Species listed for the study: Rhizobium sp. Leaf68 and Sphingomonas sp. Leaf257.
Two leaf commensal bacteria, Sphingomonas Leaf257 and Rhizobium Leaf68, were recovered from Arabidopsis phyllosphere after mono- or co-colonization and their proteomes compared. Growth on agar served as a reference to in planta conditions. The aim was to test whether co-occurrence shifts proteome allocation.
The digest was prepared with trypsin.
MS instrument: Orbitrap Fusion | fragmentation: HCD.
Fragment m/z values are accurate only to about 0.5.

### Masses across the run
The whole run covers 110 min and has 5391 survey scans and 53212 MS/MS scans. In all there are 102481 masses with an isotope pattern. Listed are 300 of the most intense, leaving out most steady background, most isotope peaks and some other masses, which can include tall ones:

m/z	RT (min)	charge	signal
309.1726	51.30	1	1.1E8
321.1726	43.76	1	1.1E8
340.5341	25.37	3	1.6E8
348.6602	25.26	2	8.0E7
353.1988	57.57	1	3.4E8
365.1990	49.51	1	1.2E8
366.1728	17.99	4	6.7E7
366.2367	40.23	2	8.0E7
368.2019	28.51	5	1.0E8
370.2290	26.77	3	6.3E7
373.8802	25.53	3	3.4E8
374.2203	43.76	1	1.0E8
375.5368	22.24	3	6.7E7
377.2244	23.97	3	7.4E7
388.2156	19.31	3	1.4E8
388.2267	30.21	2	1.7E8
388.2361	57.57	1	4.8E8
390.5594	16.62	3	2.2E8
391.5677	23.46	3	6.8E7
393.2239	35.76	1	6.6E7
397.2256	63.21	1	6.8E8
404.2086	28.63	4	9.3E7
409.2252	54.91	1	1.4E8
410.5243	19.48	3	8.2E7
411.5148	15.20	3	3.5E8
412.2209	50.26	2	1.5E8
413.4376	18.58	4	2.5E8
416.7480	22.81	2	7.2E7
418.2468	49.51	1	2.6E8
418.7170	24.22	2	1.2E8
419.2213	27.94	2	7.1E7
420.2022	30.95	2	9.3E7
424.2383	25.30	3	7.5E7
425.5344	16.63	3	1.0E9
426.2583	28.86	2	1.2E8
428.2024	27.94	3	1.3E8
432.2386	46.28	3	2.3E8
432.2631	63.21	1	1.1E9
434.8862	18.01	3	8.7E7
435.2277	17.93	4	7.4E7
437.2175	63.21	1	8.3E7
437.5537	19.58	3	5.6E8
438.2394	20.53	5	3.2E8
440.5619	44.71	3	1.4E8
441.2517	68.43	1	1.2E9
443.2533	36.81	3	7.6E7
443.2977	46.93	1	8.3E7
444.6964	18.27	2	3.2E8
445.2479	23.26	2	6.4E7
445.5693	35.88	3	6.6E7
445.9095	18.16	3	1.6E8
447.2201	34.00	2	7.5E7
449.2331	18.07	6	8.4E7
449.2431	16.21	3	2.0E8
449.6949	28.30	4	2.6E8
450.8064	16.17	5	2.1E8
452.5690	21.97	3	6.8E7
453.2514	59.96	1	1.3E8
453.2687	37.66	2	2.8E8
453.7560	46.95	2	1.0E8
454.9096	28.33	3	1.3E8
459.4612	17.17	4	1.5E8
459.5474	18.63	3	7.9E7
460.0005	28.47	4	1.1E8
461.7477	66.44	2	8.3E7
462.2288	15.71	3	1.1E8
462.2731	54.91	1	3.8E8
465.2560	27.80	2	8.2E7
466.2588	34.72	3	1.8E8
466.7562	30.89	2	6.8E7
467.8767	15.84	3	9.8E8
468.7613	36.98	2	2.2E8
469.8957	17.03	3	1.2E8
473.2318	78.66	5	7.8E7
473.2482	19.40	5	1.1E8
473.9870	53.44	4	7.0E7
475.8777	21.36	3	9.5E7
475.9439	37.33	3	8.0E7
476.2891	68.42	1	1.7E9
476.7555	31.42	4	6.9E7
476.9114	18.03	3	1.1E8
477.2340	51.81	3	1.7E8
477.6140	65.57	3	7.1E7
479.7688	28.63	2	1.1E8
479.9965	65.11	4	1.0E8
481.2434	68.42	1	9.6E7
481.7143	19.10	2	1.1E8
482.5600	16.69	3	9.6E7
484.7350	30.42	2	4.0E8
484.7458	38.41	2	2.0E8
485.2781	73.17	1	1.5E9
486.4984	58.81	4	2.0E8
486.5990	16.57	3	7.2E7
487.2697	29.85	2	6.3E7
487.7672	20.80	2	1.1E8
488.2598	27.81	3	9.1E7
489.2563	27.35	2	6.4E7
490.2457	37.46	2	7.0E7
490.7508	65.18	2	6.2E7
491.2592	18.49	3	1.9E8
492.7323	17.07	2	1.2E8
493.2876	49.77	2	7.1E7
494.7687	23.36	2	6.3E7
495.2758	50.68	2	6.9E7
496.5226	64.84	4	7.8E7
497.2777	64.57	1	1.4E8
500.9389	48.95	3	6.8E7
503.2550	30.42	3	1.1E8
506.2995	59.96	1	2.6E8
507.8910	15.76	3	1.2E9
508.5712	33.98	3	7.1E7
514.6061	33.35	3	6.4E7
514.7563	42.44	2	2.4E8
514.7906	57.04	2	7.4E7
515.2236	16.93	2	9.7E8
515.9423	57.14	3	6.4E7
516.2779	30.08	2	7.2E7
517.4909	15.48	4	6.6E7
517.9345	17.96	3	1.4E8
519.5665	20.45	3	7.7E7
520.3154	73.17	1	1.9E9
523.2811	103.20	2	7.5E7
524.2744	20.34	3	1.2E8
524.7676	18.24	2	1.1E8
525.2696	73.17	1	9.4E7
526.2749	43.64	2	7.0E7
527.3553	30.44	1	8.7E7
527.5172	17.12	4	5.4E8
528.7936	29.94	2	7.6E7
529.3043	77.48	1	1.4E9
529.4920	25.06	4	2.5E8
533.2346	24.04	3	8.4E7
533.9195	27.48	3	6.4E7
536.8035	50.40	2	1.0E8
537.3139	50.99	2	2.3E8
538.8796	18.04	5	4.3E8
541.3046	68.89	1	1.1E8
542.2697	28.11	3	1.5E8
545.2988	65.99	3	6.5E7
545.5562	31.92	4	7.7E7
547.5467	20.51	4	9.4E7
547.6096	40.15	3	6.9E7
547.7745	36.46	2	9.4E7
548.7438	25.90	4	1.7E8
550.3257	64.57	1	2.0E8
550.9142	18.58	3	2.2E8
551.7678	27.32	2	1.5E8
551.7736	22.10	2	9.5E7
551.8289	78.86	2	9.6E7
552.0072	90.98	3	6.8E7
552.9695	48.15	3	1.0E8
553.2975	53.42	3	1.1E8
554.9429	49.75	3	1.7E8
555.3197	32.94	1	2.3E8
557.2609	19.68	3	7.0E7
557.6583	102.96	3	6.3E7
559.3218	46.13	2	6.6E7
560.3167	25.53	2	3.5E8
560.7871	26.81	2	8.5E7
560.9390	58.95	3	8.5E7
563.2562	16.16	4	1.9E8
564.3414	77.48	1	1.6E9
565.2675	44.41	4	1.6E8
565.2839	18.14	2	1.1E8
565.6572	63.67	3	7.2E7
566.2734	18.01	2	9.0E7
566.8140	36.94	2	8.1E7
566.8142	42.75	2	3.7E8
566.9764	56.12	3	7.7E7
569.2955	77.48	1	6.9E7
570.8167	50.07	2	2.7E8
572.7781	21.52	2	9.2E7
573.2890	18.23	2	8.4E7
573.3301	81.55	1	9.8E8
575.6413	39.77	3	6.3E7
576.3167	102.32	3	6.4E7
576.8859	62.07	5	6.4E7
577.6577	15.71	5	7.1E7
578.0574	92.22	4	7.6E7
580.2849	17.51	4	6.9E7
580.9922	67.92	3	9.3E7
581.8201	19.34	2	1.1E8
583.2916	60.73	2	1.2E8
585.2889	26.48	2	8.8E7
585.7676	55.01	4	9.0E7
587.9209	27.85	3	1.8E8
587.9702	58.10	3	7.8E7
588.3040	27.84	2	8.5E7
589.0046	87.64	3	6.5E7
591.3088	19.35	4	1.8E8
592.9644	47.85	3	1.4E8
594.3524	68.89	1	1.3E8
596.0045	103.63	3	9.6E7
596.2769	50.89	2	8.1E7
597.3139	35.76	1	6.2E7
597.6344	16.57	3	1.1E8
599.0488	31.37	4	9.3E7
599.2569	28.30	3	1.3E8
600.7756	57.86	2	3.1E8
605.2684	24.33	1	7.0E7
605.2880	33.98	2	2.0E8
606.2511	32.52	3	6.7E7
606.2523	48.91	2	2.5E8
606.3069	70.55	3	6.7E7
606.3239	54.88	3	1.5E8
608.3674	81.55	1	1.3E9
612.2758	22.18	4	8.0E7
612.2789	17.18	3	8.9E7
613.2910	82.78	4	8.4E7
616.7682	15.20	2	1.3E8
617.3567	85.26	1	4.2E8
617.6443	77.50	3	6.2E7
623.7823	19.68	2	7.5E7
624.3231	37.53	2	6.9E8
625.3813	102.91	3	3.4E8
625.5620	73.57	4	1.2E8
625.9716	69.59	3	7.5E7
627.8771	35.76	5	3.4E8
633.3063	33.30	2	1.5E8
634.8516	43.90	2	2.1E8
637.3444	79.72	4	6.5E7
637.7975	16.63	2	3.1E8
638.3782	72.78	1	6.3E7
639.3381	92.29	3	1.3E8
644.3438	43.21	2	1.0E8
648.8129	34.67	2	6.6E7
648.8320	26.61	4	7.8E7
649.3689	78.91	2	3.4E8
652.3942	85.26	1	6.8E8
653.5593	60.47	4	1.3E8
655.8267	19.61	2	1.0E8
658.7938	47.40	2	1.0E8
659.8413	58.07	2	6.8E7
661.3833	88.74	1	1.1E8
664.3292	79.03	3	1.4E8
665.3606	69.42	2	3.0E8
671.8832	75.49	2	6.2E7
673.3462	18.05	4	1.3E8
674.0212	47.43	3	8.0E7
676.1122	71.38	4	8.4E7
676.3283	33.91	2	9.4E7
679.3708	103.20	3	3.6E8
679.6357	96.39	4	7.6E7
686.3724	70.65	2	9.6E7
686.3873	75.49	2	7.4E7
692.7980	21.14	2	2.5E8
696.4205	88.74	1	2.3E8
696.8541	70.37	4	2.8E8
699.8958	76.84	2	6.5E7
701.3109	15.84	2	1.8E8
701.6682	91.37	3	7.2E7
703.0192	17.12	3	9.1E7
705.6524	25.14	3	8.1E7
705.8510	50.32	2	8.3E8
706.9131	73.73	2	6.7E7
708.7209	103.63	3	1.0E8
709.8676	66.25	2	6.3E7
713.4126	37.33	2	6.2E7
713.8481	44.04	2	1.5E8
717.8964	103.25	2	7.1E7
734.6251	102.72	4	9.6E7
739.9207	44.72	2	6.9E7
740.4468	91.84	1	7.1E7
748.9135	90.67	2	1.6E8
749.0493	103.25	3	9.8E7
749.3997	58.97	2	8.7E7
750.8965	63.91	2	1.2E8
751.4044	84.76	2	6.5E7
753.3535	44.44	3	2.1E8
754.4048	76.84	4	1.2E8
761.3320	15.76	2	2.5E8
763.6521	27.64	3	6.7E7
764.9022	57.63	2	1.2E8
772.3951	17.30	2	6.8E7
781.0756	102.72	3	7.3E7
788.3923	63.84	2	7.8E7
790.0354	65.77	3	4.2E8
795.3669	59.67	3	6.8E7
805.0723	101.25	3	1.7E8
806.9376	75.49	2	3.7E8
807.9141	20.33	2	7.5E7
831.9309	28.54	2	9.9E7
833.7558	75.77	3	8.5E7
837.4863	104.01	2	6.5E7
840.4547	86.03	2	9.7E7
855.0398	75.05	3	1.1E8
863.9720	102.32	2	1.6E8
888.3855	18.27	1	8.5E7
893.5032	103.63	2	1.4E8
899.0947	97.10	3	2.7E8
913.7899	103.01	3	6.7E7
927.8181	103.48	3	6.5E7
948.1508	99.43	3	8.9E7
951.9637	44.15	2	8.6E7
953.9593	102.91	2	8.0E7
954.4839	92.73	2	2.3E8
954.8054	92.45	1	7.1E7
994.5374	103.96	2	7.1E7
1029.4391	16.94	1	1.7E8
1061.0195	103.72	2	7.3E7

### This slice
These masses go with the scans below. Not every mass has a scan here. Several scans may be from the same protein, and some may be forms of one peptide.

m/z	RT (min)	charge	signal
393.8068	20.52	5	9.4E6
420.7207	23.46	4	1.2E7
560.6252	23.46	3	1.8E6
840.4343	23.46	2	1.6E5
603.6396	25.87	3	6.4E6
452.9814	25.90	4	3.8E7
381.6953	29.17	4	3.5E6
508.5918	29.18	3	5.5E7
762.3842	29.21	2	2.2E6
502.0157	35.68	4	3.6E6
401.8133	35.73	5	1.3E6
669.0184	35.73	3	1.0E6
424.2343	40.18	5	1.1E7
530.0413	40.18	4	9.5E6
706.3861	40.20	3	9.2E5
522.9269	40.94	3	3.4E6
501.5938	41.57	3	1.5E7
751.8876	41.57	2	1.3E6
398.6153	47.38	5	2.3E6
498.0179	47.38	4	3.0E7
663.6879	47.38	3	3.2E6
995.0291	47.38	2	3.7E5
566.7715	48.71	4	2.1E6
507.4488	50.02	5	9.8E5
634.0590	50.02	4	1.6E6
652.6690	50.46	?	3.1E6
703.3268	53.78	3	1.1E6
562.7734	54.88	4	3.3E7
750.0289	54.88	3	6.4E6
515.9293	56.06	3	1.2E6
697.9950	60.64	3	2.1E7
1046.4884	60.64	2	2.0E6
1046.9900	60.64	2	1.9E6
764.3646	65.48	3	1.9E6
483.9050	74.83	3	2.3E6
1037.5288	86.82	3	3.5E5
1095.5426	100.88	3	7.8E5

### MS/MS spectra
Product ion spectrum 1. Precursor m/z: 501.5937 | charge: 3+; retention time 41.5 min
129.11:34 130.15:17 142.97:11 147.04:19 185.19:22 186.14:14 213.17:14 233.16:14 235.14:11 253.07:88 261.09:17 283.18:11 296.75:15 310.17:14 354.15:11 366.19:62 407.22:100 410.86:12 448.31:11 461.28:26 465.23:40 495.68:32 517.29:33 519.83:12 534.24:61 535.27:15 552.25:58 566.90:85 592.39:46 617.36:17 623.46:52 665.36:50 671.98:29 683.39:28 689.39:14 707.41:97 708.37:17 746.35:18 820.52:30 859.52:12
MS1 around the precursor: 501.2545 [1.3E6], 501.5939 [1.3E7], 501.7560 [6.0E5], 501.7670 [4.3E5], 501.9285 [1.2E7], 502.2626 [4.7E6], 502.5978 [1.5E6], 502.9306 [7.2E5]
Potential peptides: {"DHIVSMIDGKPYK": "very high"}
Assignments: 147.04 [y1]; 310.17 [y2]; 407.22 [y3]; 592.39 [y5]; 296.75 [y5++]; 707.41 [y6]; 354.15 [y6++]; 820.52 [y7]; 410.86 [y7++]; 519.83 [y9++]; 253.07 [b2]; 366.19 [b3]; 465.23 [b4]; 233.16 [b4++]; 552.25 [b5]; 683.39 [b6]; 129.11 [y1-H2O]; 517.29 [y4-H2O]; 689.39 [y6-H2O]; 235.14 [b2-H2O]; 534.24 [b5-H2O]; 665.36 [b6-H2O]; 495.68 [p-H2O+++]; 708.37 [y6 iso1]

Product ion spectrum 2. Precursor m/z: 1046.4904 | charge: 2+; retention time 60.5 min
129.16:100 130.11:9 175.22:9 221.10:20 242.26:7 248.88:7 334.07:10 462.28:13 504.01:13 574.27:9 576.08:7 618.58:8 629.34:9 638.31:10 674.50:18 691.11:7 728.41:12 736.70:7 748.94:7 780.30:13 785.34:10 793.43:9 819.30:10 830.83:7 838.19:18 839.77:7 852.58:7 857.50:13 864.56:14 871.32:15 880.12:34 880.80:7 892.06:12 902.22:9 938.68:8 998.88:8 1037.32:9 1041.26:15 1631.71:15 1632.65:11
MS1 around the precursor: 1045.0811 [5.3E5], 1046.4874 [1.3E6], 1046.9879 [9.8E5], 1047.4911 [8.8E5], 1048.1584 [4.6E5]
Potential peptides: {"YGLKPDYPMVAESYSESR": "high"}
Assignments: 175.22 [y1]; 728.41 [y6]; 857.50 [y7]; 880.12 [y15++]; 221.10 [b2]; 334.07 [b3]; 462.28 [b4]; 674.50 [b6]; 618.58 [b11++]; 819.30 [b7-H2O]; 1037.32 [p-H2O++]

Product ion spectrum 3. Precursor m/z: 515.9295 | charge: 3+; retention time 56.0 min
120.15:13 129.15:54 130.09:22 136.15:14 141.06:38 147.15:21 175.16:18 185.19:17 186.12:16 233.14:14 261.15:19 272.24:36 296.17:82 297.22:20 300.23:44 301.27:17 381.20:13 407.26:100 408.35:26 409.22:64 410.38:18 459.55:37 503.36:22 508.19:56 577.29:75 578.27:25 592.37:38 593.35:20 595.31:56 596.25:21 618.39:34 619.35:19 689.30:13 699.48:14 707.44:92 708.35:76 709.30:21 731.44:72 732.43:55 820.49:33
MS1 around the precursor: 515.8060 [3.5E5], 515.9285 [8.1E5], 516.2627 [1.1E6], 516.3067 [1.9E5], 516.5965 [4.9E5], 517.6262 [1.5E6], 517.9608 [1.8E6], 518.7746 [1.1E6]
Compared with scan 1, this peptide measures about 43.01 Da heavier. The peaks in common include scan 1's y1, y3, y5, y6 and y7. Shifted by that mass: scan 1's b2 to 296.17, b3 to 409.22, b4 to 508.19, b5 to 595.31.
Potential peptides: {"(carb)-DHIVSMIDGKPYK": "high"}
Assignments: 147.15 [y1]; 407.26 [y3]; 592.37 [y5]; 707.44 [y6]; 820.49 [y7]; 296.17 [b2]; 409.22 [b3]; 508.19 [b4]; 595.31 [b5]; 129.15 [y1-H2O]; 577.29 [b5-H2O]; 381.20 [a3]; 136.15 [imm(Y)]; 408.35 [y3 iso1]; 410.38 [b3 iso1]; 578.27 [b5-H2O iso1]; 593.35 [y5 iso1]; 596.25 [b5 iso1]

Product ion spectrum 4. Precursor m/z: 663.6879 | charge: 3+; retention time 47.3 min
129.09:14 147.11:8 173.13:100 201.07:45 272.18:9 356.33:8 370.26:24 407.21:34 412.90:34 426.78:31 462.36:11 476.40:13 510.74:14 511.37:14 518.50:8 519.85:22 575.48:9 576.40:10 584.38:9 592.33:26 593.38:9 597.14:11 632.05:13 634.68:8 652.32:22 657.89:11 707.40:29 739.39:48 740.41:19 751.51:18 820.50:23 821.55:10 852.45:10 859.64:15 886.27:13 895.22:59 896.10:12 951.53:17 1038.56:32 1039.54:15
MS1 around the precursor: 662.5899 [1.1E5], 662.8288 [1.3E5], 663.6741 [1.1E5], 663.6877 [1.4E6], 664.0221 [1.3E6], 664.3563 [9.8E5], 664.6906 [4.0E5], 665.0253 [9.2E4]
Relative to scan 1, this peptide measures about 486.28 Da heavier. The peaks in common include scan 1's y1, y3, y5, y6 and y7. Moved by the same mass: scan 1's b2 to 739.39 (b7 here), b3 to 852.45 (b8 here).
Potential peptides: {"SLASKDHIVSMIDGKPYK": "very high"}
Assignments: 147.11 [y1]; 407.21 [y3]; 592.33 [y5]; 707.40 [y6]; 820.50 [y7]; 859.64 [y15++]; 895.22 [y16++]; 597.14 [y16+++]; 634.68 [y17+++]; 201.07 [b2]; 272.18 [b3]; 739.39 [b7]; 370.26 [b7++]; 852.45 [b8]; 426.78 [b8++]; 129.09 [y1-H2O]; 518.50 [y4-NH3]; 584.38 [b6-H2O]; 576.40 [b11-H2O++]; 173.13 [a2]; 476.40 [b9++ or y8++]; 510.74 [b10-H2O++ or y9-H2O++]; 519.85 [y9++ or b10++]; 951.53 [y8 or b9]; 1038.56 [y9 or b10]; 657.89 [p-H2O+++]; 593.38 [y5 iso1]; 740.41 [b7 iso1]; 821.55 [y7 iso1]

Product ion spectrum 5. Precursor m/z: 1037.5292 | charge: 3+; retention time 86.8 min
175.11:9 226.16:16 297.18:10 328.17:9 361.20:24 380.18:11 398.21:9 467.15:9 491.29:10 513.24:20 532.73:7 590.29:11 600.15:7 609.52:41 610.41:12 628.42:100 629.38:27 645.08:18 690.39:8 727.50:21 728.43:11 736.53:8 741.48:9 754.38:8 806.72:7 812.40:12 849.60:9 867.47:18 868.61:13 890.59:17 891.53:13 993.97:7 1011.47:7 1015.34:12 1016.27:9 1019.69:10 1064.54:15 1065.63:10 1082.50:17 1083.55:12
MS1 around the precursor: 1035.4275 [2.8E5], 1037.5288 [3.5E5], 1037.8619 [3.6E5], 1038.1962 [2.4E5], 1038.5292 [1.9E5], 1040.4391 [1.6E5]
Potential peptides: {"HETVSSLLGSAPQATDVEAPTEYVPAVSVR": "high"}
Assignments: 175.11 [y1]; 361.20 [y3]; 628.42 [y6]; 727.50 [y7]; 890.59 [y8]; 1019.69 [y9]; 609.52 [y11++]; 645.08 [y12++]; 1015.34 [y19++]; 467.15 [b4]; 754.38 [b7]; 867.47 [b8]; 1011.47 [b10]; 1082.50 [b11]; 590.29 [b12++]; 736.53 [b7-H2O]; 1064.54 [b11-H2O]; 629.38 [y6 iso1]; 728.43 [y7 iso1]; 868.61 [b8 iso1]; 1065.63 [b11-H2O iso1]; 1083.55 [b11 iso1]

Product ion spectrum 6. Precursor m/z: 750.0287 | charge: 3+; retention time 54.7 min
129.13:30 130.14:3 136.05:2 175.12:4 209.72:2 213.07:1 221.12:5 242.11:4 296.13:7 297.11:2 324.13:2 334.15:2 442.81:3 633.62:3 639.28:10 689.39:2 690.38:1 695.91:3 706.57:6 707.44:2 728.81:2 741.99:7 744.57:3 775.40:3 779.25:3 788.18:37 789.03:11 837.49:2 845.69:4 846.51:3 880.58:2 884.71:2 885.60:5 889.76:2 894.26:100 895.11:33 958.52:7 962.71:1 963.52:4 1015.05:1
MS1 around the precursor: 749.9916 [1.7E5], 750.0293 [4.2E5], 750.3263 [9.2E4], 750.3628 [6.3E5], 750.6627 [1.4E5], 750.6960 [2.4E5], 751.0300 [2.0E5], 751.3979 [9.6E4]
Against scan 2, this peptide measures about 156.10 Da heavier. The peaks in common include that scan's b2, b3 and y1.
Potential peptides: {"YGLKPDYPMVAESYSESRR": "very high"}
Assignments: 175.12 [y1]; 442.81 [y7++]; 706.57 [y12++]; 788.18 [y13++]; 845.69 [y14++]; 894.26 [y15++]; 639.28 [y16+++]; 695.91 [y18+++]; 221.12 [b2]; 334.15 [b3]

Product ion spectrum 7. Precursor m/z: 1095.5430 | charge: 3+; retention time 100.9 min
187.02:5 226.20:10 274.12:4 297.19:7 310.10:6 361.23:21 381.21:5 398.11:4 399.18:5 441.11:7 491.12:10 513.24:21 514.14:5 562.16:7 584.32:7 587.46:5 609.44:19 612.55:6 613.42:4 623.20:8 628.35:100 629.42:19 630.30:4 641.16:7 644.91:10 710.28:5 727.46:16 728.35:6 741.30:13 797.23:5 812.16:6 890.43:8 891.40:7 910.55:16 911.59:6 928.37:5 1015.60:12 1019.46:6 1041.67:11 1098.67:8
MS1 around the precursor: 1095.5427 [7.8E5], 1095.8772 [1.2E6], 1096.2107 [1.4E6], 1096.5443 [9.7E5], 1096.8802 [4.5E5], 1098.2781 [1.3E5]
Against scan 5, the neutral mass is about 174.04 Da heavier. Shared peaks include that scan's y3, y6, y7, y8, y9, y11++ and y12++. Moved by the same mass: scan 5's b4 to 641.16 (b5 here), b7 to 928.37 (b8 here).
Potential peptides: {"(carb)-MHETVSSLLGSAPQATDVEAPTEYVPAVSVR": "high"}
Assignments: 274.12 [y2]; 361.23 [y3]; 628.35 [y6]; 727.46 [y7]; 890.43 [y8]; 1019.46 [y9]; 609.44 [y11++]; 644.91 [y12++]; 441.11 [b3]; 641.16 [b5]; 928.37 [b8]; 1098.67 [b10]; 741.30 [b14++]; 513.24 [y5-H2O]; 623.20 [b5-H2O]; 797.23 [b7-H2O]; 910.55 [b8-H2O]; 1041.67 [y20-H2O++ or b9]; 514.14 [y5-H2O iso1]; 629.42 [y6 iso1]; 911.59 [b8-H2O iso1]

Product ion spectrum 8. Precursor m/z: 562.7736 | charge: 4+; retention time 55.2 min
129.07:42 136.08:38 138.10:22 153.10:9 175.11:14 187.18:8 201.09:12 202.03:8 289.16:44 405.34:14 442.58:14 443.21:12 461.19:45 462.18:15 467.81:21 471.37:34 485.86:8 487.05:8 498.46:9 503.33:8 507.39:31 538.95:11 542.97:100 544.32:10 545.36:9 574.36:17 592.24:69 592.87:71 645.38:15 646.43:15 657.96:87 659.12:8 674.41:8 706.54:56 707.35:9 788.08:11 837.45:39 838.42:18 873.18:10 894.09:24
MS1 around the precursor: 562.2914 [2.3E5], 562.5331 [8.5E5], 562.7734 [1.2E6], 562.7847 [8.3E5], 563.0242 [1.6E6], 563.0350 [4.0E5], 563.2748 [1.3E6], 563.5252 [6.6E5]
The same neutral mass as scan 6, in a different charge state and at about the same time. The peaks in common include that scan's y1, y12++, y13++ and y15++.
Potential peptides: {"YGLKPDYPMVAESYSESRR": "very high"}
Assignments: 175.11 [y1]; 507.39 [y8++]; 542.97 [y9++]; 592.24 [y10++]; 657.96 [y11++]; 706.54 [y12++]; 471.37 [y12+++]; 788.08 [y13++]; 894.09 [y15++]; 674.41 [b6]; 837.45 [b7]; 467.81 [b8++]; 136.08 [imm(Y)]; 838.42 [b7 iso1]

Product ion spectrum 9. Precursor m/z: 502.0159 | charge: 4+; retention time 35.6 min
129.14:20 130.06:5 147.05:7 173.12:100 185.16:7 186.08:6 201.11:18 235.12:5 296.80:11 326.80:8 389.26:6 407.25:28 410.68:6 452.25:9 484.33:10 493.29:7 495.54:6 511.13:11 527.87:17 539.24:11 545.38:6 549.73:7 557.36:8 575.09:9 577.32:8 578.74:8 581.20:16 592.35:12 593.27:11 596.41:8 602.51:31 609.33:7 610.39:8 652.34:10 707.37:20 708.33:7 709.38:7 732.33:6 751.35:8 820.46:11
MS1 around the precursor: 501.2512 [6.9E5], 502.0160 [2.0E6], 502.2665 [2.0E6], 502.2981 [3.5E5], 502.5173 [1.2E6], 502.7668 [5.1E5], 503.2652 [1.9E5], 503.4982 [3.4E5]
Relative to scan 4, this peptide measures about 15.99 Da heavier. Shared peaks include that scan's b2, y1, y3, y5, y6 and y7.
Potential peptides: {"SLASKDHIVSM(ox)IDGKPYK": "very high"}
Assignments: 147.05 [y1]; 407.25 [y3]; 592.35 [y5]; 296.80 [y5++]; 707.37 [y6]; 820.46 [y7]; 410.68 [y7++]; 484.33 [y8++]; 527.87 [y9++]; 577.32 [y10++]; 578.74 [y15+++]; 201.11 [b2]; 129.14 [y1-H2O]; 389.26 [y3-H2O]; 173.12 [a2]; 602.51 [y16+++ or b6]; 708.33 [y6 iso1]

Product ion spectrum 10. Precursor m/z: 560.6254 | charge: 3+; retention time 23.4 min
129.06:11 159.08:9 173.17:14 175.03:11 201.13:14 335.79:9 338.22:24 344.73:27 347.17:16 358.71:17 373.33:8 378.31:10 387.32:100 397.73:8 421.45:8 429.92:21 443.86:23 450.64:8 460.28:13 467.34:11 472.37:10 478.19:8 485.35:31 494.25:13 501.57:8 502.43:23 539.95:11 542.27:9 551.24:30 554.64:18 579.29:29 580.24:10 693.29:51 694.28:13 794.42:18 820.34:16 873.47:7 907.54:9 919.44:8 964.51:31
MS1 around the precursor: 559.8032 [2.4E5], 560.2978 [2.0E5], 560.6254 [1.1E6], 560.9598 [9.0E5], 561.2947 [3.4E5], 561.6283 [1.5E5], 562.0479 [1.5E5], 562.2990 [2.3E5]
Potential peptides: {"RHLATHGLTPEEYR": "very high"}
Assignments: 175.03 [y1]; 338.22 [y2]; 467.34 [y3]; 693.29 [y5]; 347.17 [y5++]; 794.42 [y6]; 397.73 [y6++]; 907.54 [y7]; 964.51 [y8]; 478.19 [b4]; 358.71 [b6++]; 387.32 [b7++]; 443.86 [b8++]; 494.25 [b9++]; 460.28 [b4-H2O]; 378.31 [b7-H2O++]; 485.35 [b9-H2O++]; 129.06 [a1]; 579.29 [b5 or y4-NH3]; 694.28 [y5 iso1]

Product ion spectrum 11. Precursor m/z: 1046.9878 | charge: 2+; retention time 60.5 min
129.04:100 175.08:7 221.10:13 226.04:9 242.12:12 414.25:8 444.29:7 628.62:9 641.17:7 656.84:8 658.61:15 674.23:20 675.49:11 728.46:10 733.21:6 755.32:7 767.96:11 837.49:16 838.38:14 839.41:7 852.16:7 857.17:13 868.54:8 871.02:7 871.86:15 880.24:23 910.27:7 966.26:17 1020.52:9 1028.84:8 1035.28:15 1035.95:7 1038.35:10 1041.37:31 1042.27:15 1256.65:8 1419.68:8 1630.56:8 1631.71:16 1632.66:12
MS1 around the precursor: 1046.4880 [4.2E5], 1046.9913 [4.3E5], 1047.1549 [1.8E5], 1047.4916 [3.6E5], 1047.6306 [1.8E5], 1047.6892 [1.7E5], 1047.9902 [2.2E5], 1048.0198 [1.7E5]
Potential peptides: {"YGLKPDYPMVAESYSESR at M+1": "very high"}
Assignments: 175.08 [y1]; 641.17 [y5]; 728.46 [y6]; 857.17 [y7]; 628.62 [y11++]; 1630.56 [y14]; 880.24 [y15++]; 221.10 [b2]; 674.23 [b6]; 837.49 [b7]; 910.27 [y8-H2O]; 871.02 [y15-H2O++]; 444.29 [b4-H2O]; 1038.35 [p-NH3++]

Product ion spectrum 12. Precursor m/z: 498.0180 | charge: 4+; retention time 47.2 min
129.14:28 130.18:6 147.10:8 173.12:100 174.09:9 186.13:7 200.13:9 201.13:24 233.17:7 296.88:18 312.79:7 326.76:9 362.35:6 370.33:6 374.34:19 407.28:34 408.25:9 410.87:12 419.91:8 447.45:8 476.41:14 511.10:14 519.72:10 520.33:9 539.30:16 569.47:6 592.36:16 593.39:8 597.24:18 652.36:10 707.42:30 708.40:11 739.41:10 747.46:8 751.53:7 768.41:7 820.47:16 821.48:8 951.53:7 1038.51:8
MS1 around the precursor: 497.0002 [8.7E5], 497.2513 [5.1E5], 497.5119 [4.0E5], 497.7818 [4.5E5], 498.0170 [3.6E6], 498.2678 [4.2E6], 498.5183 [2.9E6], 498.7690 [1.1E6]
The same neutral mass as scan 4, at another charge and at about the same time. Shared peaks include scan 4's b7, b7++, y1, y3, y5, y6, y7 and y16+++.
Potential peptides: {"SLASKDHIVSMIDGKPYK": "very high"}
Assignments: 147.10 [y1]; 407.28 [y3]; 592.36 [y5]; 296.88 [y5++]; 707.42 [y6]; 820.47 [y7]; 410.87 [y7++]; 569.47 [y10++]; 597.24 [y16+++]; 201.13 [b2]; 739.41 [b7]; 370.33 [b7++]; 129.14 [y1-H2O]; 173.12 [a2]; 476.41 [b9++ or y8++]; 519.72 [y9++ or b10++]; 1038.51 [y9 or b10]; 408.25 [y3 iso1]; 593.39 [y5 iso1]; 708.40 [y6 iso1]; 821.48 [y7 iso1]

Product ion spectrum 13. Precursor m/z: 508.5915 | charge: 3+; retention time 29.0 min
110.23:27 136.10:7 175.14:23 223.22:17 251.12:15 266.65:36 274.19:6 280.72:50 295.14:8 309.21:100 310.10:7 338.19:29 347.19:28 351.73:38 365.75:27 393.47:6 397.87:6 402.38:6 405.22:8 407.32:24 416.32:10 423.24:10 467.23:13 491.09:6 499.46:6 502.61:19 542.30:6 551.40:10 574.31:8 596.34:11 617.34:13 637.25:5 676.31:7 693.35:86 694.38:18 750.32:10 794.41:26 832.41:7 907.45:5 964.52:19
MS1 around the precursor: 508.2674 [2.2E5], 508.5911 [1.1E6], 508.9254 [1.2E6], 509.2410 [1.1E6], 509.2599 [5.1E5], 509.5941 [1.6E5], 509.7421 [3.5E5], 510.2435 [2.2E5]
Relative to scan 10, the neutral mass is about 156.10 Da lighter. Recurring here: scan 10's y2, y3, y5, y5++, y6, y6++, y7 and y8. Moved by the same mass, divided by the ion's charge: that scan's b6++ to 280.72 (b5++ here), b7++ to 309.21 (b6++ here), b8++ to 365.75 (b7++ here), b9++ to 416.32 (b8++ here).
Potential peptides: {"HLATHGLTPEEYR": "very high"}
Assignments: 175.14 [y1]; 338.19 [y2]; 467.23 [y3]; 596.34 [y4]; 693.35 [y5]; 347.19 [y5++]; 794.41 [y6]; 397.87 [y6++]; 907.45 [y7]; 964.52 [y8]; 551.40 [y9++]; 637.25 [y11++]; 251.12 [b2]; 423.24 [b4]; 280.72 [b5++]; 617.34 [b6]; 309.21 [b6++]; 365.75 [b7++]; 416.32 [b8++]; 676.31 [y5-NH3]; 405.22 [b4-H2O]; 407.32 [b8-H2O++]; 223.22 [a2]; 502.61 [p-H2O+++]; 136.10 [imm(Y)]; 694.38 [y5 iso1]

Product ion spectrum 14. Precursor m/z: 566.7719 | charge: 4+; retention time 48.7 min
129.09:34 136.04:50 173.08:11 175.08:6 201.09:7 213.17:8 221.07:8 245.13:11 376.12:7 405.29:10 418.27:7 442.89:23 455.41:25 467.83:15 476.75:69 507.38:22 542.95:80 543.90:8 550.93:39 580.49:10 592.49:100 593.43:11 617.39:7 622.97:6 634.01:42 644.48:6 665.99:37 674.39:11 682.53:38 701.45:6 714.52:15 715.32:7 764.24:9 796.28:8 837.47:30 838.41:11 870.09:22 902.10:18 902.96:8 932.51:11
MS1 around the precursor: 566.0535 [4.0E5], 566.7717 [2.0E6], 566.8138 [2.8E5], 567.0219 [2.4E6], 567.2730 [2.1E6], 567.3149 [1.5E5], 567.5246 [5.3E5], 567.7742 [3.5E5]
Against scan 8, this peptide measures about 15.99 Da heavier. Shared peaks include scan 8's b6, b7, b8++, y1, y8++, y9++ and y10++. Shifted by that mass, divided by the ion's charge: that scan's y11++ to 665.99, y12++ to 714.52, y12+++ to 476.75, y13++ to 796.28, y15++ to 902.10.
Potential peptides: {"YGLKPDYPM(ox)VAESYSESRR": "very high"}
Assignments: 175.08 [y1]; 418.27 [y3]; 442.89 [y7++]; 507.38 [y8++]; 542.95 [y9++]; 592.49 [y10++]; 665.99 [y11++]; 714.52 [y12++]; 476.75 [y12+++]; 796.28 [y13++]; 902.10 [y15++]; 644.48 [y16+++]; 221.07 [b2]; 674.39 [b6]; 837.47 [b7]; 467.83 [b8++]; 136.04 [imm(Y)]; 838.41 [b7 iso1]

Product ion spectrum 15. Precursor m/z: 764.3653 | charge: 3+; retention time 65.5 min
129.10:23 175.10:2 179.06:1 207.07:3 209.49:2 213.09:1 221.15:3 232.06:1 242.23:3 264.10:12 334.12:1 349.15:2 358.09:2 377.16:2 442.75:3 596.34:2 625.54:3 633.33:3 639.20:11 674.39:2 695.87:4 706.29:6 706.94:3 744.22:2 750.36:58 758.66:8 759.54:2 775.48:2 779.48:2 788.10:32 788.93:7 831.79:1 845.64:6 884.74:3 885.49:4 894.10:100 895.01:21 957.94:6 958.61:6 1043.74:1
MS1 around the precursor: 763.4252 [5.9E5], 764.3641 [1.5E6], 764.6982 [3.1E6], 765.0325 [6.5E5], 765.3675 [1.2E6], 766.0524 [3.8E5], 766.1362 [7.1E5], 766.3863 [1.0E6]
Compared with scan 8, this peptide measures about 43.01 Da heavier. Shared peaks include scan 8's y1, y12++, y13++ and y15++.
Potential peptides: {"(carb)-YGLKPDYPMVAESYSESRR": "high"}
Assignments: 175.10 [y1]; 442.75 [y7++]; 706.29 [y12++]; 788.10 [y13++]; 845.64 [y14++]; 894.10 [y15++]; 957.94 [y16++]; 639.20 [y16+++]; 207.07 [b1]; 264.10 [b2]; 377.16 [b3]; 349.15 [a3]; 758.66 [p-H2O+++]

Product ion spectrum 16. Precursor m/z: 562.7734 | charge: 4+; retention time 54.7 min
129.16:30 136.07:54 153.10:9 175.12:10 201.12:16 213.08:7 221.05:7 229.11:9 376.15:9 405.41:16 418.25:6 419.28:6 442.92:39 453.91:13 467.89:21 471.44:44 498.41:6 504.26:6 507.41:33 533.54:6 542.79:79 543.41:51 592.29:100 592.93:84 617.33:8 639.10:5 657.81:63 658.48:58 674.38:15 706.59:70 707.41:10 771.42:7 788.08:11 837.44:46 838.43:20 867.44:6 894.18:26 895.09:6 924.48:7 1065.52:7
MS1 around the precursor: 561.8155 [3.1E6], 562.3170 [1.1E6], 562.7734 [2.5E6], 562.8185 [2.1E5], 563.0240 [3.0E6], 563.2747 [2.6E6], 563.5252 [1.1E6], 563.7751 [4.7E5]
The same neutral mass as scan 6, at another charge and at about the same time. Shared peaks include scan 6's b2, y1, y7++, y12++, y13++, y15++ and y16+++.
Potential peptides: {"YGLKPDYPMVAESYSESRR": "very high"}
Assignments: 175.12 [y1]; 418.25 [y3]; 442.92 [y7++]; 507.41 [y8++]; 542.79 [y9++]; 592.29 [y10++]; 657.81 [y11++]; 706.59 [y12++]; 471.44 [y12+++]; 788.08 [y13++]; 894.18 [y15++]; 639.10 [y16+++]; 221.05 [b2]; 674.38 [b6]; 837.44 [b7]; 467.89 [b8++]; 1065.52 [b9]; 533.54 [b9++]; 617.33 [y5-NH3]; 867.44 [y7-NH3]; 136.07 [imm(Y)]; 838.43 [b7 iso1]

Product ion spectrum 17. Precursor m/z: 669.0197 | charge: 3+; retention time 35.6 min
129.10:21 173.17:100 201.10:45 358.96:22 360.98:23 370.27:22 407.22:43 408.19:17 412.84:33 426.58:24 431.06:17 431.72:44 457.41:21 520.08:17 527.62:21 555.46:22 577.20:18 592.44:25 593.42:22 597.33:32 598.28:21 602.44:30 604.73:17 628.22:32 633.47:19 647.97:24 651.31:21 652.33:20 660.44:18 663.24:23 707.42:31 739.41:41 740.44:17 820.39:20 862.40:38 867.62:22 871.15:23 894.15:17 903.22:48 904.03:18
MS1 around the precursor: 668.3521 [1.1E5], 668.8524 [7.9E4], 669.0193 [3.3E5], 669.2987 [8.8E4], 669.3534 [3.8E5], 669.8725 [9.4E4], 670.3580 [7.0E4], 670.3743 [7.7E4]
The same neutral mass as scan 9, at another charge and at about the same time. Shared peaks include that scan's b2, y3, y5, y6, y7 and y10++.
Potential peptides: {"SLASKDHIVSM(ox)IDGKPYK": "very high"}
Assignments: 407.22 [y3]; 592.44 [y5]; 707.42 [y6]; 820.39 [y7]; 577.20 [y10++]; 867.62 [y15++]; 903.22 [y16++]; 201.10 [b2]; 602.44 [b6]; 739.41 [b7]; 370.27 [b7++]; 520.08 [b10++]; 129.10 [y1-H2O]; 894.15 [y16-H2O++]; 173.17 [a2]; 663.24 [p-H2O+++]; 408.19 [y3 iso1]; 740.44 [b7 iso1]

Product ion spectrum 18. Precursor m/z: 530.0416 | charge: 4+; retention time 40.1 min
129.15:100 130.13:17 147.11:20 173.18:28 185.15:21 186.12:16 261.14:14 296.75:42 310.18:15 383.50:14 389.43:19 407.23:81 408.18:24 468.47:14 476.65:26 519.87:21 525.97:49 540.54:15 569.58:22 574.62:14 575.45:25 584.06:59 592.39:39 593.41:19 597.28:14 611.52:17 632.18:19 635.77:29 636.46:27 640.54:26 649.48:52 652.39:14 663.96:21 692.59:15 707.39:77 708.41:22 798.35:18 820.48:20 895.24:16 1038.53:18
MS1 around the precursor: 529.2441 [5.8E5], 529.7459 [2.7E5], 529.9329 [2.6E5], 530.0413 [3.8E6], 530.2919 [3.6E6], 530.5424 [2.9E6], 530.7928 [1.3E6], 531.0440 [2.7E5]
Compared with scan 12, the neutral mass is about 128.09 Da heavier. The peaks in common include scan 12's y1, y3, y5, y5++, y6, y7 and y10++.
Potential peptides: {"KSLASKDHIVSMIDGKPYK": "very high"}
Assignments: 147.11 [y1]; 310.18 [y2]; 407.23 [y3]; 592.39 [y5]; 296.75 [y5++]; 707.39 [y6]; 820.48 [y7]; 1038.53 [y9]; 519.87 [y9++]; 569.58 [y10++]; 895.24 [y16++]; 663.96 [y18+++]; 540.54 [b10++]; 584.06 [b11++]; 649.48 [b12++]; 129.15 [y1-H2O]; 640.54 [b12-H2O++]; 408.18 [y3 iso1]; 593.41 [y5 iso1]; 708.41 [y6 iso1]

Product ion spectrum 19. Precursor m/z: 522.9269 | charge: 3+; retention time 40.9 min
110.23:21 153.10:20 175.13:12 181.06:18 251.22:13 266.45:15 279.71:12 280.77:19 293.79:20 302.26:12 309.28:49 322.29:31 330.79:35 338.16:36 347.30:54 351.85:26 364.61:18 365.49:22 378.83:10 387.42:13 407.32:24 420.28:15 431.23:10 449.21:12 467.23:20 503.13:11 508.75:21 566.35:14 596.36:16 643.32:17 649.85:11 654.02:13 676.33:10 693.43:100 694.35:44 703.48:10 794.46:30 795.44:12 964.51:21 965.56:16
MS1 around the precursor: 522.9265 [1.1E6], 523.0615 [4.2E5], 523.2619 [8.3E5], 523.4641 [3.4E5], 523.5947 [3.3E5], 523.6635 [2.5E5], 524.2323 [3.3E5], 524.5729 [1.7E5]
Relative to scan 13, this peptide measures about 43.01 Da heavier. Shared peaks include that scan's y1, y2, y3, y4, y5, y6 and y8. Shifted by that mass, divided by the ion's charge: that scan's b5++ to 302.26, b6++ to 330.79, b7++ to 387.42.
Potential peptides: {"(carb)-HLATHGLTPEEYR": "moderate"}
Assignments: 175.13 [y1]; 338.16 [y2]; 467.23 [y3]; 596.36 [y4]; 693.43 [y5]; 794.46 [y6]; 964.51 [y8]; 181.06 [b1]; 302.26 [b5++]; 330.79 [b6++]; 387.42 [b7++]; 676.33 [y5-NH3]; 153.10 [a1]; 347.30 [y5++ or b3-H2O]; 110.23 [imm(H)]; 694.35 [y5 iso1]; 795.44 [y6 iso1]; 965.56 [y8 iso1]

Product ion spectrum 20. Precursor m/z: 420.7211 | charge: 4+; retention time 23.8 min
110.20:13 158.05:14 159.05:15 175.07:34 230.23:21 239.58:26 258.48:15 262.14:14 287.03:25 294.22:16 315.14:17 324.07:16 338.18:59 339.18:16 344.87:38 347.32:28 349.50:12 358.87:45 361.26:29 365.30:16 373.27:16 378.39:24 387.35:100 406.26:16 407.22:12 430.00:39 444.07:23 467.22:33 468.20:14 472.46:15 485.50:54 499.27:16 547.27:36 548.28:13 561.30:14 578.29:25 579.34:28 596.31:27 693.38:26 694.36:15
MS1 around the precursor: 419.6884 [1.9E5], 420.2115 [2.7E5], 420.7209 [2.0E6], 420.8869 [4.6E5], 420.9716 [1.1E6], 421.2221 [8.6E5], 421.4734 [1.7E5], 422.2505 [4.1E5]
Same neutral mass as scan 10, at another charge and at about the same time. The peaks in common include that scan's b6++, b7++, b8++, y1, y2, y3, y5 and y5++.
Potential peptides: {"RHLATHGLTPEEYR": "very high"}
Assignments: 175.07 [y1]; 338.18 [y2]; 467.22 [y3]; 596.31 [y4]; 693.38 [y5]; 347.32 [y5++]; 294.22 [b2]; 579.34 [b5]; 358.87 [b6++]; 387.35 [b7++]; 444.07 [b8++]; 158.05 [y1-NH3]; 578.29 [y4-H2O]; 561.30 [b5-H2O]; 378.39 [b7-H2O++]; 485.50 [b9-H2O++]; 110.20 [imm(H)]; 468.20 [y3 iso1]; 694.36 [y5 iso1]

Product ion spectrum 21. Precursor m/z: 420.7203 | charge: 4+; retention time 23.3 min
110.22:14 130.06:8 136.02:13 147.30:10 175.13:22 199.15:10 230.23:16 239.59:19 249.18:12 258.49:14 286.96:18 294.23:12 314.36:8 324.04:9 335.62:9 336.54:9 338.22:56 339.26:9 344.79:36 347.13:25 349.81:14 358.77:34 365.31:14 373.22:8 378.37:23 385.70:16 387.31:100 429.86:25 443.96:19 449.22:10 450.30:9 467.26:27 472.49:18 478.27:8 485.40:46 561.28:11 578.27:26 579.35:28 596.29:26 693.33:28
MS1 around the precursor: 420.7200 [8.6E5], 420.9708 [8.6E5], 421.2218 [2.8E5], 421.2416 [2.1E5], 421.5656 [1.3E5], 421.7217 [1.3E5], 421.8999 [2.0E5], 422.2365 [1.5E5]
The same neutral mass as scan 10, at another charge and at about the same time. Recurring here: that scan's b6++, b7++, b8++, y1, y2, y3, y5 and y5++.
Potential peptides: {"RHLATHGLTPEEYR": "very high"}
Assignments: 175.13 [y1]; 338.22 [y2]; 467.26 [y3]; 596.29 [y4]; 693.33 [y5]; 347.13 [y5++]; 294.23 [b2]; 478.27 [b4]; 579.35 [b5]; 358.77 [b6++]; 387.31 [b7++]; 443.96 [b8++]; 449.22 [y3-H2O]; 578.27 [y4-H2O]; 378.37 [b7-H2O++]; 485.40 [b9-H2O++]; 110.22 [imm(H)]; 136.02 [imm(Y)]

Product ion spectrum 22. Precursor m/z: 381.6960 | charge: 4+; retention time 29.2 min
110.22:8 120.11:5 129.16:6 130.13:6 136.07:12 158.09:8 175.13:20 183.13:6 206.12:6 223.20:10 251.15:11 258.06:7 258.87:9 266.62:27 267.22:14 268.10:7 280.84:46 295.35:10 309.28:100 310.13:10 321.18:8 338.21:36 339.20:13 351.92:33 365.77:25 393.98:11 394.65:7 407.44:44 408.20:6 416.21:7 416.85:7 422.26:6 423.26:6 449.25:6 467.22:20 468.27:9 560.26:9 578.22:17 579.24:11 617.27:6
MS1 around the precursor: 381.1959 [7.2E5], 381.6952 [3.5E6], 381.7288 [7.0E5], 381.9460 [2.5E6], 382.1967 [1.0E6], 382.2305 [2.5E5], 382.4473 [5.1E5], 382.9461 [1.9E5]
Same neutral mass as scan 13, in a different charge state and at about the same time. Shared peaks include that scan's b5++, b6, b6++, b7++, b8++, y1, y2 and y3.
Potential peptides: {"HLATHGLTPEEYR": "very high"}
Assignments: 175.13 [y1]; 338.21 [y2]; 467.22 [y3]; 251.15 [b2]; 423.26 [b4]; 560.26 [b5]; 280.84 [b5++]; 617.27 [b6]; 309.28 [b6++]; 365.77 [b7++]; 416.21 [b8++]; 158.09 [y1-NH3]; 321.18 [y2-NH3]; 449.25 [y3-H2O]; 578.22 [y4-H2O]; 407.44 [b8-H2O++]; 223.20 [a2]; 136.07 [imm(Y)]

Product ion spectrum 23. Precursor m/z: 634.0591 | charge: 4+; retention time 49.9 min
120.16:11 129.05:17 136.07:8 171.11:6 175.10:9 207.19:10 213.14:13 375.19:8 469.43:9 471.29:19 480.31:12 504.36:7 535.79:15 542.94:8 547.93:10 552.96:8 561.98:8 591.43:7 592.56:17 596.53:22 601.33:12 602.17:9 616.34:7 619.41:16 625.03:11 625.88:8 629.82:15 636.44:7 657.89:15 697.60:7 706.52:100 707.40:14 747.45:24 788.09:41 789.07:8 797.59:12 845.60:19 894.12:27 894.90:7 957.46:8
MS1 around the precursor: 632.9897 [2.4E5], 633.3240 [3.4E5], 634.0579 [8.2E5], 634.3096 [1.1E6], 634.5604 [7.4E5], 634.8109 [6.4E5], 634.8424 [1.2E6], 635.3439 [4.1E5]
Relative to scan 8, this peptide measures about 285.14 Da heavier. Recurring here: scan 8's y1, y9++, y10++, y11++, y12++, y13++ and y15++.
Potential peptides: {"ERYGLKPDYPMVAESYSESRR": "very high"}
Assignments: 175.10 [y1]; 797.59 [y6]; 542.94 [y9++]; 592.56 [y10++]; 657.89 [y11++]; 706.52 [y12++]; 788.09 [y13++]; 845.60 [y14++]; 894.12 [y15++]; 596.53 [y15+++]; 619.41 [b5]; 747.45 [b6]; 480.31 [b8++]; 561.98 [b9++]; 616.34 [y5-H2O]; 697.60 [y12-H2O++]; 591.43 [a5]; 471.29 [y12+++ or b8-H2O++]; 601.33 [b5-H2O or b10-H2O++]; 629.82 [p-H2O++++]; 136.07 [imm(Y)]

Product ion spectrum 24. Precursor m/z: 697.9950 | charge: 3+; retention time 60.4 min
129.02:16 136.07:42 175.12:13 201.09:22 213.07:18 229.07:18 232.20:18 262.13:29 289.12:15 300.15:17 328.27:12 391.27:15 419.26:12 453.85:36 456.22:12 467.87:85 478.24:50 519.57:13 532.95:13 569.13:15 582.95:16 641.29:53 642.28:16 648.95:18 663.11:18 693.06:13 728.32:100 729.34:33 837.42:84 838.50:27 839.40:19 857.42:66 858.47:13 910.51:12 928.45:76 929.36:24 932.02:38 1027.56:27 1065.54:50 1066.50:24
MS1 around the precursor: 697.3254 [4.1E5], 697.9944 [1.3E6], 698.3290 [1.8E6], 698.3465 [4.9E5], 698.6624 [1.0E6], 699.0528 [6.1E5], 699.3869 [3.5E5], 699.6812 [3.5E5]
The same neutral mass as scan 2, at another charge and at about the same time. The peaks in common include that scan's y1, y6 and y7.
Potential peptides: {"YGLKPDYPMVAESYSESR": "very high"}
Assignments: 175.12 [y1]; 262.13 [y2]; 391.27 [y3]; 478.24 [y4]; 641.29 [y5]; 728.32 [y6]; 857.42 [y7]; 928.45 [y8]; 1027.56 [y9]; 837.42 [b7]; 419.26 [b7++]; 467.87 [b8++]; 1065.54 [b9]; 582.95 [b10++]; 136.07 [imm(Y)]; 642.28 [y5 iso1]; 729.34 [y6 iso1]; 838.50 [b7 iso1]; 858.47 [y7 iso1]; 929.36 [y8 iso1]; 1066.50 [b9 iso1]

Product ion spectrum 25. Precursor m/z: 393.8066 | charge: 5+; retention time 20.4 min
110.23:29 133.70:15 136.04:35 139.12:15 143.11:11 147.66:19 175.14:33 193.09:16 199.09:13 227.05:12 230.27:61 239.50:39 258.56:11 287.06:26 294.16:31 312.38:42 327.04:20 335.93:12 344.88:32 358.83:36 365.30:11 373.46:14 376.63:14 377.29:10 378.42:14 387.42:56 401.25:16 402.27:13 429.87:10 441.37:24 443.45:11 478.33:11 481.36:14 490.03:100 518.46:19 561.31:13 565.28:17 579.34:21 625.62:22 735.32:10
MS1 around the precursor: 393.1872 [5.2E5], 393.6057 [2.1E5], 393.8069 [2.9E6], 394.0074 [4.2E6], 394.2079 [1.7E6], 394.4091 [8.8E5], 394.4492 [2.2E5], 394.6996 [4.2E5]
Compared with scan 20, the neutral mass is about 285.14 Da heavier. Shared peaks include that scan's b2, b5, b6++, b7++ and y1. Shifted by that mass, divided by the ion's charge: scan 20's y5++ to 490.03 (y7++ here).
Potential peptides: {"RHLATHGLTPEEYRER": "very high"}
Assignments: 175.14 [y1]; 312.38 [y4++]; 441.37 [y6++]; 490.03 [y7++]; 625.62 [y10++]; 294.16 [b2]; 147.66 [b2++]; 478.33 [b4]; 579.34 [b5]; 358.83 [b6++]; 387.42 [b7++]; 287.06 [y2-NH3]; 561.31 [b5-H2O]; 735.32 [y5-NH3 or y12-H2O++]; 110.23 [imm(H)]; 136.04 [imm(Y)]

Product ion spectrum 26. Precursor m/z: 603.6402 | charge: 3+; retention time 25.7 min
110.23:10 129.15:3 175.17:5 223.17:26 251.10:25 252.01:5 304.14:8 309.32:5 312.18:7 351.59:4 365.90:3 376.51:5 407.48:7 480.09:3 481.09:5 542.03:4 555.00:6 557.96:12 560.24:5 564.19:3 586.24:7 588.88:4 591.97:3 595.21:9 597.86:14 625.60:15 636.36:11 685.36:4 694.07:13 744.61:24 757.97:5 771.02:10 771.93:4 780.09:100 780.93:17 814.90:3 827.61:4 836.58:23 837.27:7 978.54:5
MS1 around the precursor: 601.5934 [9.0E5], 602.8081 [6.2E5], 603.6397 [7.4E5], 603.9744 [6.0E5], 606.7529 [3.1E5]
Relative to scan 25, the neutral mass is about 156.10 Da lighter. Shared peaks include that scan's y1, y4++ and y10++. Shifted by that mass, divided by the ion's charge: that scan's b7++ to 309.32 (b6++ here).
Potential peptides: {"HLATHGLTPEEYRER": "very high"}
Assignments: 175.17 [y1]; 312.18 [y4++]; 978.54 [y7]; 625.60 [y10++]; 694.07 [y11++]; 780.09 [y13++]; 836.58 [y14++]; 557.96 [y14+++]; 251.10 [b2]; 560.24 [b5]; 309.32 [b6++]; 365.90 [b7++]; 771.02 [y13-H2O++]; 223.17 [a2]; 744.61 [y12++ or b13-H2O++]; 597.86 [p-H2O+++]; 110.23 [imm(H)]

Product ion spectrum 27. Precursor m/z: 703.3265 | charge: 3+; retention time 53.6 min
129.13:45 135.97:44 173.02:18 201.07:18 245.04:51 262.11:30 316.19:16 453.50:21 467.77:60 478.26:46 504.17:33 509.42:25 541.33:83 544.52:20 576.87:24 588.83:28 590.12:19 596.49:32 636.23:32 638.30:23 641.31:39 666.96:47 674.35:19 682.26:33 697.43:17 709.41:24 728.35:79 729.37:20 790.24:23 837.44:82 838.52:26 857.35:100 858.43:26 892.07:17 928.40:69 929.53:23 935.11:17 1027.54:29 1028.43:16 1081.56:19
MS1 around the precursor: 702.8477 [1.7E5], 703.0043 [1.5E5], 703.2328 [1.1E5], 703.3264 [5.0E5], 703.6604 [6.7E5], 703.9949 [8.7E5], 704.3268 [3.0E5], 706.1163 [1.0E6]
Relative to scan 2, this peptide measures about 15.99 Da heavier. Recurring here: that scan's b6, y6 and y7.
Potential peptides: {"YGLKPDYPM(ox)VAESYSESR": "very high"}
Assignments: 262.11 [y2]; 478.26 [y4]; 641.31 [y5]; 728.35 [y6]; 857.35 [y7]; 928.40 [y8]; 1027.54 [y9]; 636.23 [y11++]; 674.35 [b6]; 837.44 [b7]; 467.77 [b8++]; 1081.56 [b9]; 316.19 [b3-H2O]; 541.33 [b9++ or b5-H2O]; 697.43 [p-H2O+++]; 135.97 [imm(Y)]; 729.37 [y6 iso1]; 838.52 [b7 iso1]; 858.43 [y7 iso1]; 929.53 [y8 iso1]; 1028.43 [y9 iso1]

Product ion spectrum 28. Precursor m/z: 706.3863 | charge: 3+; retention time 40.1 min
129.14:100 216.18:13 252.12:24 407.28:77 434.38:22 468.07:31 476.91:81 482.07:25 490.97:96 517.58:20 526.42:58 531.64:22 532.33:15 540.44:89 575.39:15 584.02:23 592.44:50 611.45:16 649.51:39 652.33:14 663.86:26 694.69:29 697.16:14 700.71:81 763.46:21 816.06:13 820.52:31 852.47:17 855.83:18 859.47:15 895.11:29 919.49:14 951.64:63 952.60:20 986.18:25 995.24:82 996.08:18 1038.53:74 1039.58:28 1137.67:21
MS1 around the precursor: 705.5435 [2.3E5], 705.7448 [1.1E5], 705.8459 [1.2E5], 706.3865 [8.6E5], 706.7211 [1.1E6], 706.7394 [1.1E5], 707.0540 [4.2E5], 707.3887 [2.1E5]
The same neutral mass as scan 18, at another charge and at about the same time. Shared peaks include that scan's b11++, b12++, y3, y5, y7, y9, y16++ and y18+++.
Potential peptides: {"KSLASKDHIVSMIDGKPYK": "very high"}
Assignments: 407.28 [y3]; 592.44 [y5]; 820.52 [y7]; 1038.53 [y9]; 1137.67 [y10]; 694.69 [y12++]; 816.06 [y14++]; 859.47 [y15++]; 895.11 [y16++]; 995.24 [y18++]; 663.86 [y18+++]; 216.18 [b2]; 434.38 [b8++]; 490.97 [b9++]; 540.44 [b10++]; 584.02 [b11++]; 649.51 [b12++]; 763.46 [b14++]; 855.83 [b16++]; 129.14 [y1-H2O]; 482.07 [b9-H2O++]; 697.16 [b13-H2O++]; 951.64 [y8 or y17++]; 986.18 [b18++ or y18-H2O++]; 700.71 [p-H2O+++]; 1039.58 [y9 iso1]

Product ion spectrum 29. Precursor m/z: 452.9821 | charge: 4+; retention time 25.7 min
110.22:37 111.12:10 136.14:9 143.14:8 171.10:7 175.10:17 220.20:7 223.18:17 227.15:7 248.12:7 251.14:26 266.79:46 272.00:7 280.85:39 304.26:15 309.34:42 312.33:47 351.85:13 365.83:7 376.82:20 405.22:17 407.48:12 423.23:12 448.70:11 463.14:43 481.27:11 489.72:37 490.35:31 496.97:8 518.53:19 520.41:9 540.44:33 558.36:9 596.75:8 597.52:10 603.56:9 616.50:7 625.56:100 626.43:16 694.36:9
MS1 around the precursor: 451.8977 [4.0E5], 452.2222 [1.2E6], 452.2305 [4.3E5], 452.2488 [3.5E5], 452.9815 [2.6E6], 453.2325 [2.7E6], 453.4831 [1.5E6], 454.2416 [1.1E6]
The same neutral mass as scan 26, at another charge and at about the same time. The peaks in common include scan 26's b2, b6++, b7++, y1, y4++ and y10++.
Potential peptides: {"HLATHGLTPEEYRER": "very high"}
Assignments: 175.10 [y1]; 312.33 [y4++]; 376.82 [y5++]; 489.72 [y7++]; 540.44 [y8++]; 596.75 [y9++]; 625.56 [y10++]; 463.14 [y11+++]; 251.14 [b2]; 423.23 [b4]; 280.85 [b5++]; 309.34 [b6++]; 365.83 [b7++]; 616.50 [y10-H2O++]; 405.22 [b4-H2O]; 407.48 [b8-H2O++]; 223.18 [a2]; 304.26 [y2 or b3-H2O]; 520.41 [b10-H2O++ or y13+++]; 448.70 [p-H2O++++]; 110.22 [imm(H)]; 136.14 [imm(Y)]

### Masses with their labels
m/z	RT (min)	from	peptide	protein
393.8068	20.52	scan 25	RHLATHGLTPEEYRER	MucR family transcriptional regulator (A0ABU5LV99)
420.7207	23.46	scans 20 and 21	RHLATHGLTPEEYR	MucR family transcriptional regulator (A0ABU5LV99)
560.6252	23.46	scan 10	RHLATHGLTPEEYR	MucR family transcriptional regulator (A0ABU5LV99)
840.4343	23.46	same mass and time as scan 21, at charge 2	RHLATHGLTPEEYR	MucR family transcriptional regulator (A0ABU5LV99)
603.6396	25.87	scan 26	HLATHGLTPEEYRER	MucR family transcriptional regulator (A0ABU5LV99)
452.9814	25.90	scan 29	HLATHGLTPEEYRER	MucR family transcriptional regulator (A0ABU5LV99)
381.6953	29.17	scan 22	HLATHGLTPEEYR	MucR family transcriptional regulator (A0ABU5LV99)
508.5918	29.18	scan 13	HLATHGLTPEEYR	MucR family transcriptional regulator (A0ABU5LV99)
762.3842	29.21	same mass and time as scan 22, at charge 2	HLATHGLTPEEYR	MucR family transcriptional regulator (A0ABU5LV99)
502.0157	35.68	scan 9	SLASKDHIVSM(ox)IDGKPYK	MucR family transcriptional regulator (A0ABU5LV99)
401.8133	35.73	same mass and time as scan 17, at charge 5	SLASKDHIVSM(ox)IDGKPYK	MucR family transcriptional regulator (A0ABU5LV99)
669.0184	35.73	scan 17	SLASKDHIVSM(ox)IDGKPYK	MucR family transcriptional regulator (A0ABU5LV99)
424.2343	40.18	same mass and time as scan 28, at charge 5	KSLASKDHIVSMIDGKPYK	MucR family transcriptional regulator (A0ABU5LV99)
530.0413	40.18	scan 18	KSLASKDHIVSMIDGKPYK	MucR family transcriptional regulator (A0ABU5LV99)
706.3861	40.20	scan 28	KSLASKDHIVSMIDGKPYK	MucR family transcriptional regulator (A0ABU5LV99)
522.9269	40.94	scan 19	(carb)-HLATHGLTPEEYR (uncertain)	MucR family transcriptional regulator (A0ABU5LV99), if the peptide is right
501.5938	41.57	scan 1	DHIVSMIDGKPYK	MucR family transcriptional regulator (A0ABU5LV99)
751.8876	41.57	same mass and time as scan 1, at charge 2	DHIVSMIDGKPYK	MucR family transcriptional regulator (A0ABU5LV99)
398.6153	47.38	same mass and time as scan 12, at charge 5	SLASKDHIVSMIDGKPYK	MucR family transcriptional regulator (A0ABU5LV99)
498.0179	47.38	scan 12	SLASKDHIVSMIDGKPYK	MucR family transcriptional regulator (A0ABU5LV99)
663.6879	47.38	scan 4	SLASKDHIVSMIDGKPYK	MucR family transcriptional regulator (A0ABU5LV99)
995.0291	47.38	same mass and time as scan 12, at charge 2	SLASKDHIVSMIDGKPYK	MucR family transcriptional regulator (A0ABU5LV99)
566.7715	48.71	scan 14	YGLKPDYPM(ox)VAESYSESRR	MucR family transcriptional regulator (A0ABU5LV99)
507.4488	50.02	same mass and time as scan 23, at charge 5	ERYGLKPDYPMVAESYSESRR	MucR family transcriptional regulator (A0ABU5LV99)
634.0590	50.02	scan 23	ERYGLKPDYPMVAESYSESRR	MucR family transcriptional regulator (A0ABU5LV99)
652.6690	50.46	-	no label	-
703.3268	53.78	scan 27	YGLKPDYPM(ox)VAESYSESR	MucR family transcriptional regulator (A0ABU5LV99)
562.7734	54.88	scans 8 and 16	YGLKPDYPMVAESYSESRR	MucR family transcriptional regulator (A0ABU5LV99)
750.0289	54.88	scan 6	YGLKPDYPMVAESYSESRR	MucR family transcriptional regulator (A0ABU5LV99)
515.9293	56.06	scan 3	(carb)-DHIVSMIDGKPYK	MucR family transcriptional regulator (A0ABU5LV99)
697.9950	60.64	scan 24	YGLKPDYPMVAESYSESR	MucR family transcriptional regulator (A0ABU5LV99)
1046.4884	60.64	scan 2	YGLKPDYPMVAESYSESR	MucR family transcriptional regulator (A0ABU5LV99)
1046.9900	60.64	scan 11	YGLKPDYPMVAESYSESR at M+1	MucR family transcriptional regulator (A0ABU5LV99)
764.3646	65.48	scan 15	(carb)-YGLKPDYPMVAESYSESRR	MucR family transcriptional regulator (A0ABU5LV99)
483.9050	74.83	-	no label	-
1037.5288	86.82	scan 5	HETVSSLLGSAPQATDVEAPTEYVPAVSVR	MucR family transcriptional regulator (A0ABU5LV99)
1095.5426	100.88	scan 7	(carb)-MHETVSSLLGSAPQATDVEAPTEYVPAVSVR	MucR family transcriptional regulator (A0ABU5LV99)

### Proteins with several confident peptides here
- Scans 1, 2, 3, 4, 5, 6, 7, 8, 9, 10, 11, 12, 13, 14, 15, 16, 17, 18, 20, 21, 22, 23, 24, 25, 26, 27, 28 and 29: 12 peptides of MucR family transcriptional regulator (N4G62_16660, A0ABU5LV99, Sphingomonas sanguinis). These scans cover residues 41-90 and 94-128 of its 164 residues. Scan 19 may belong here too.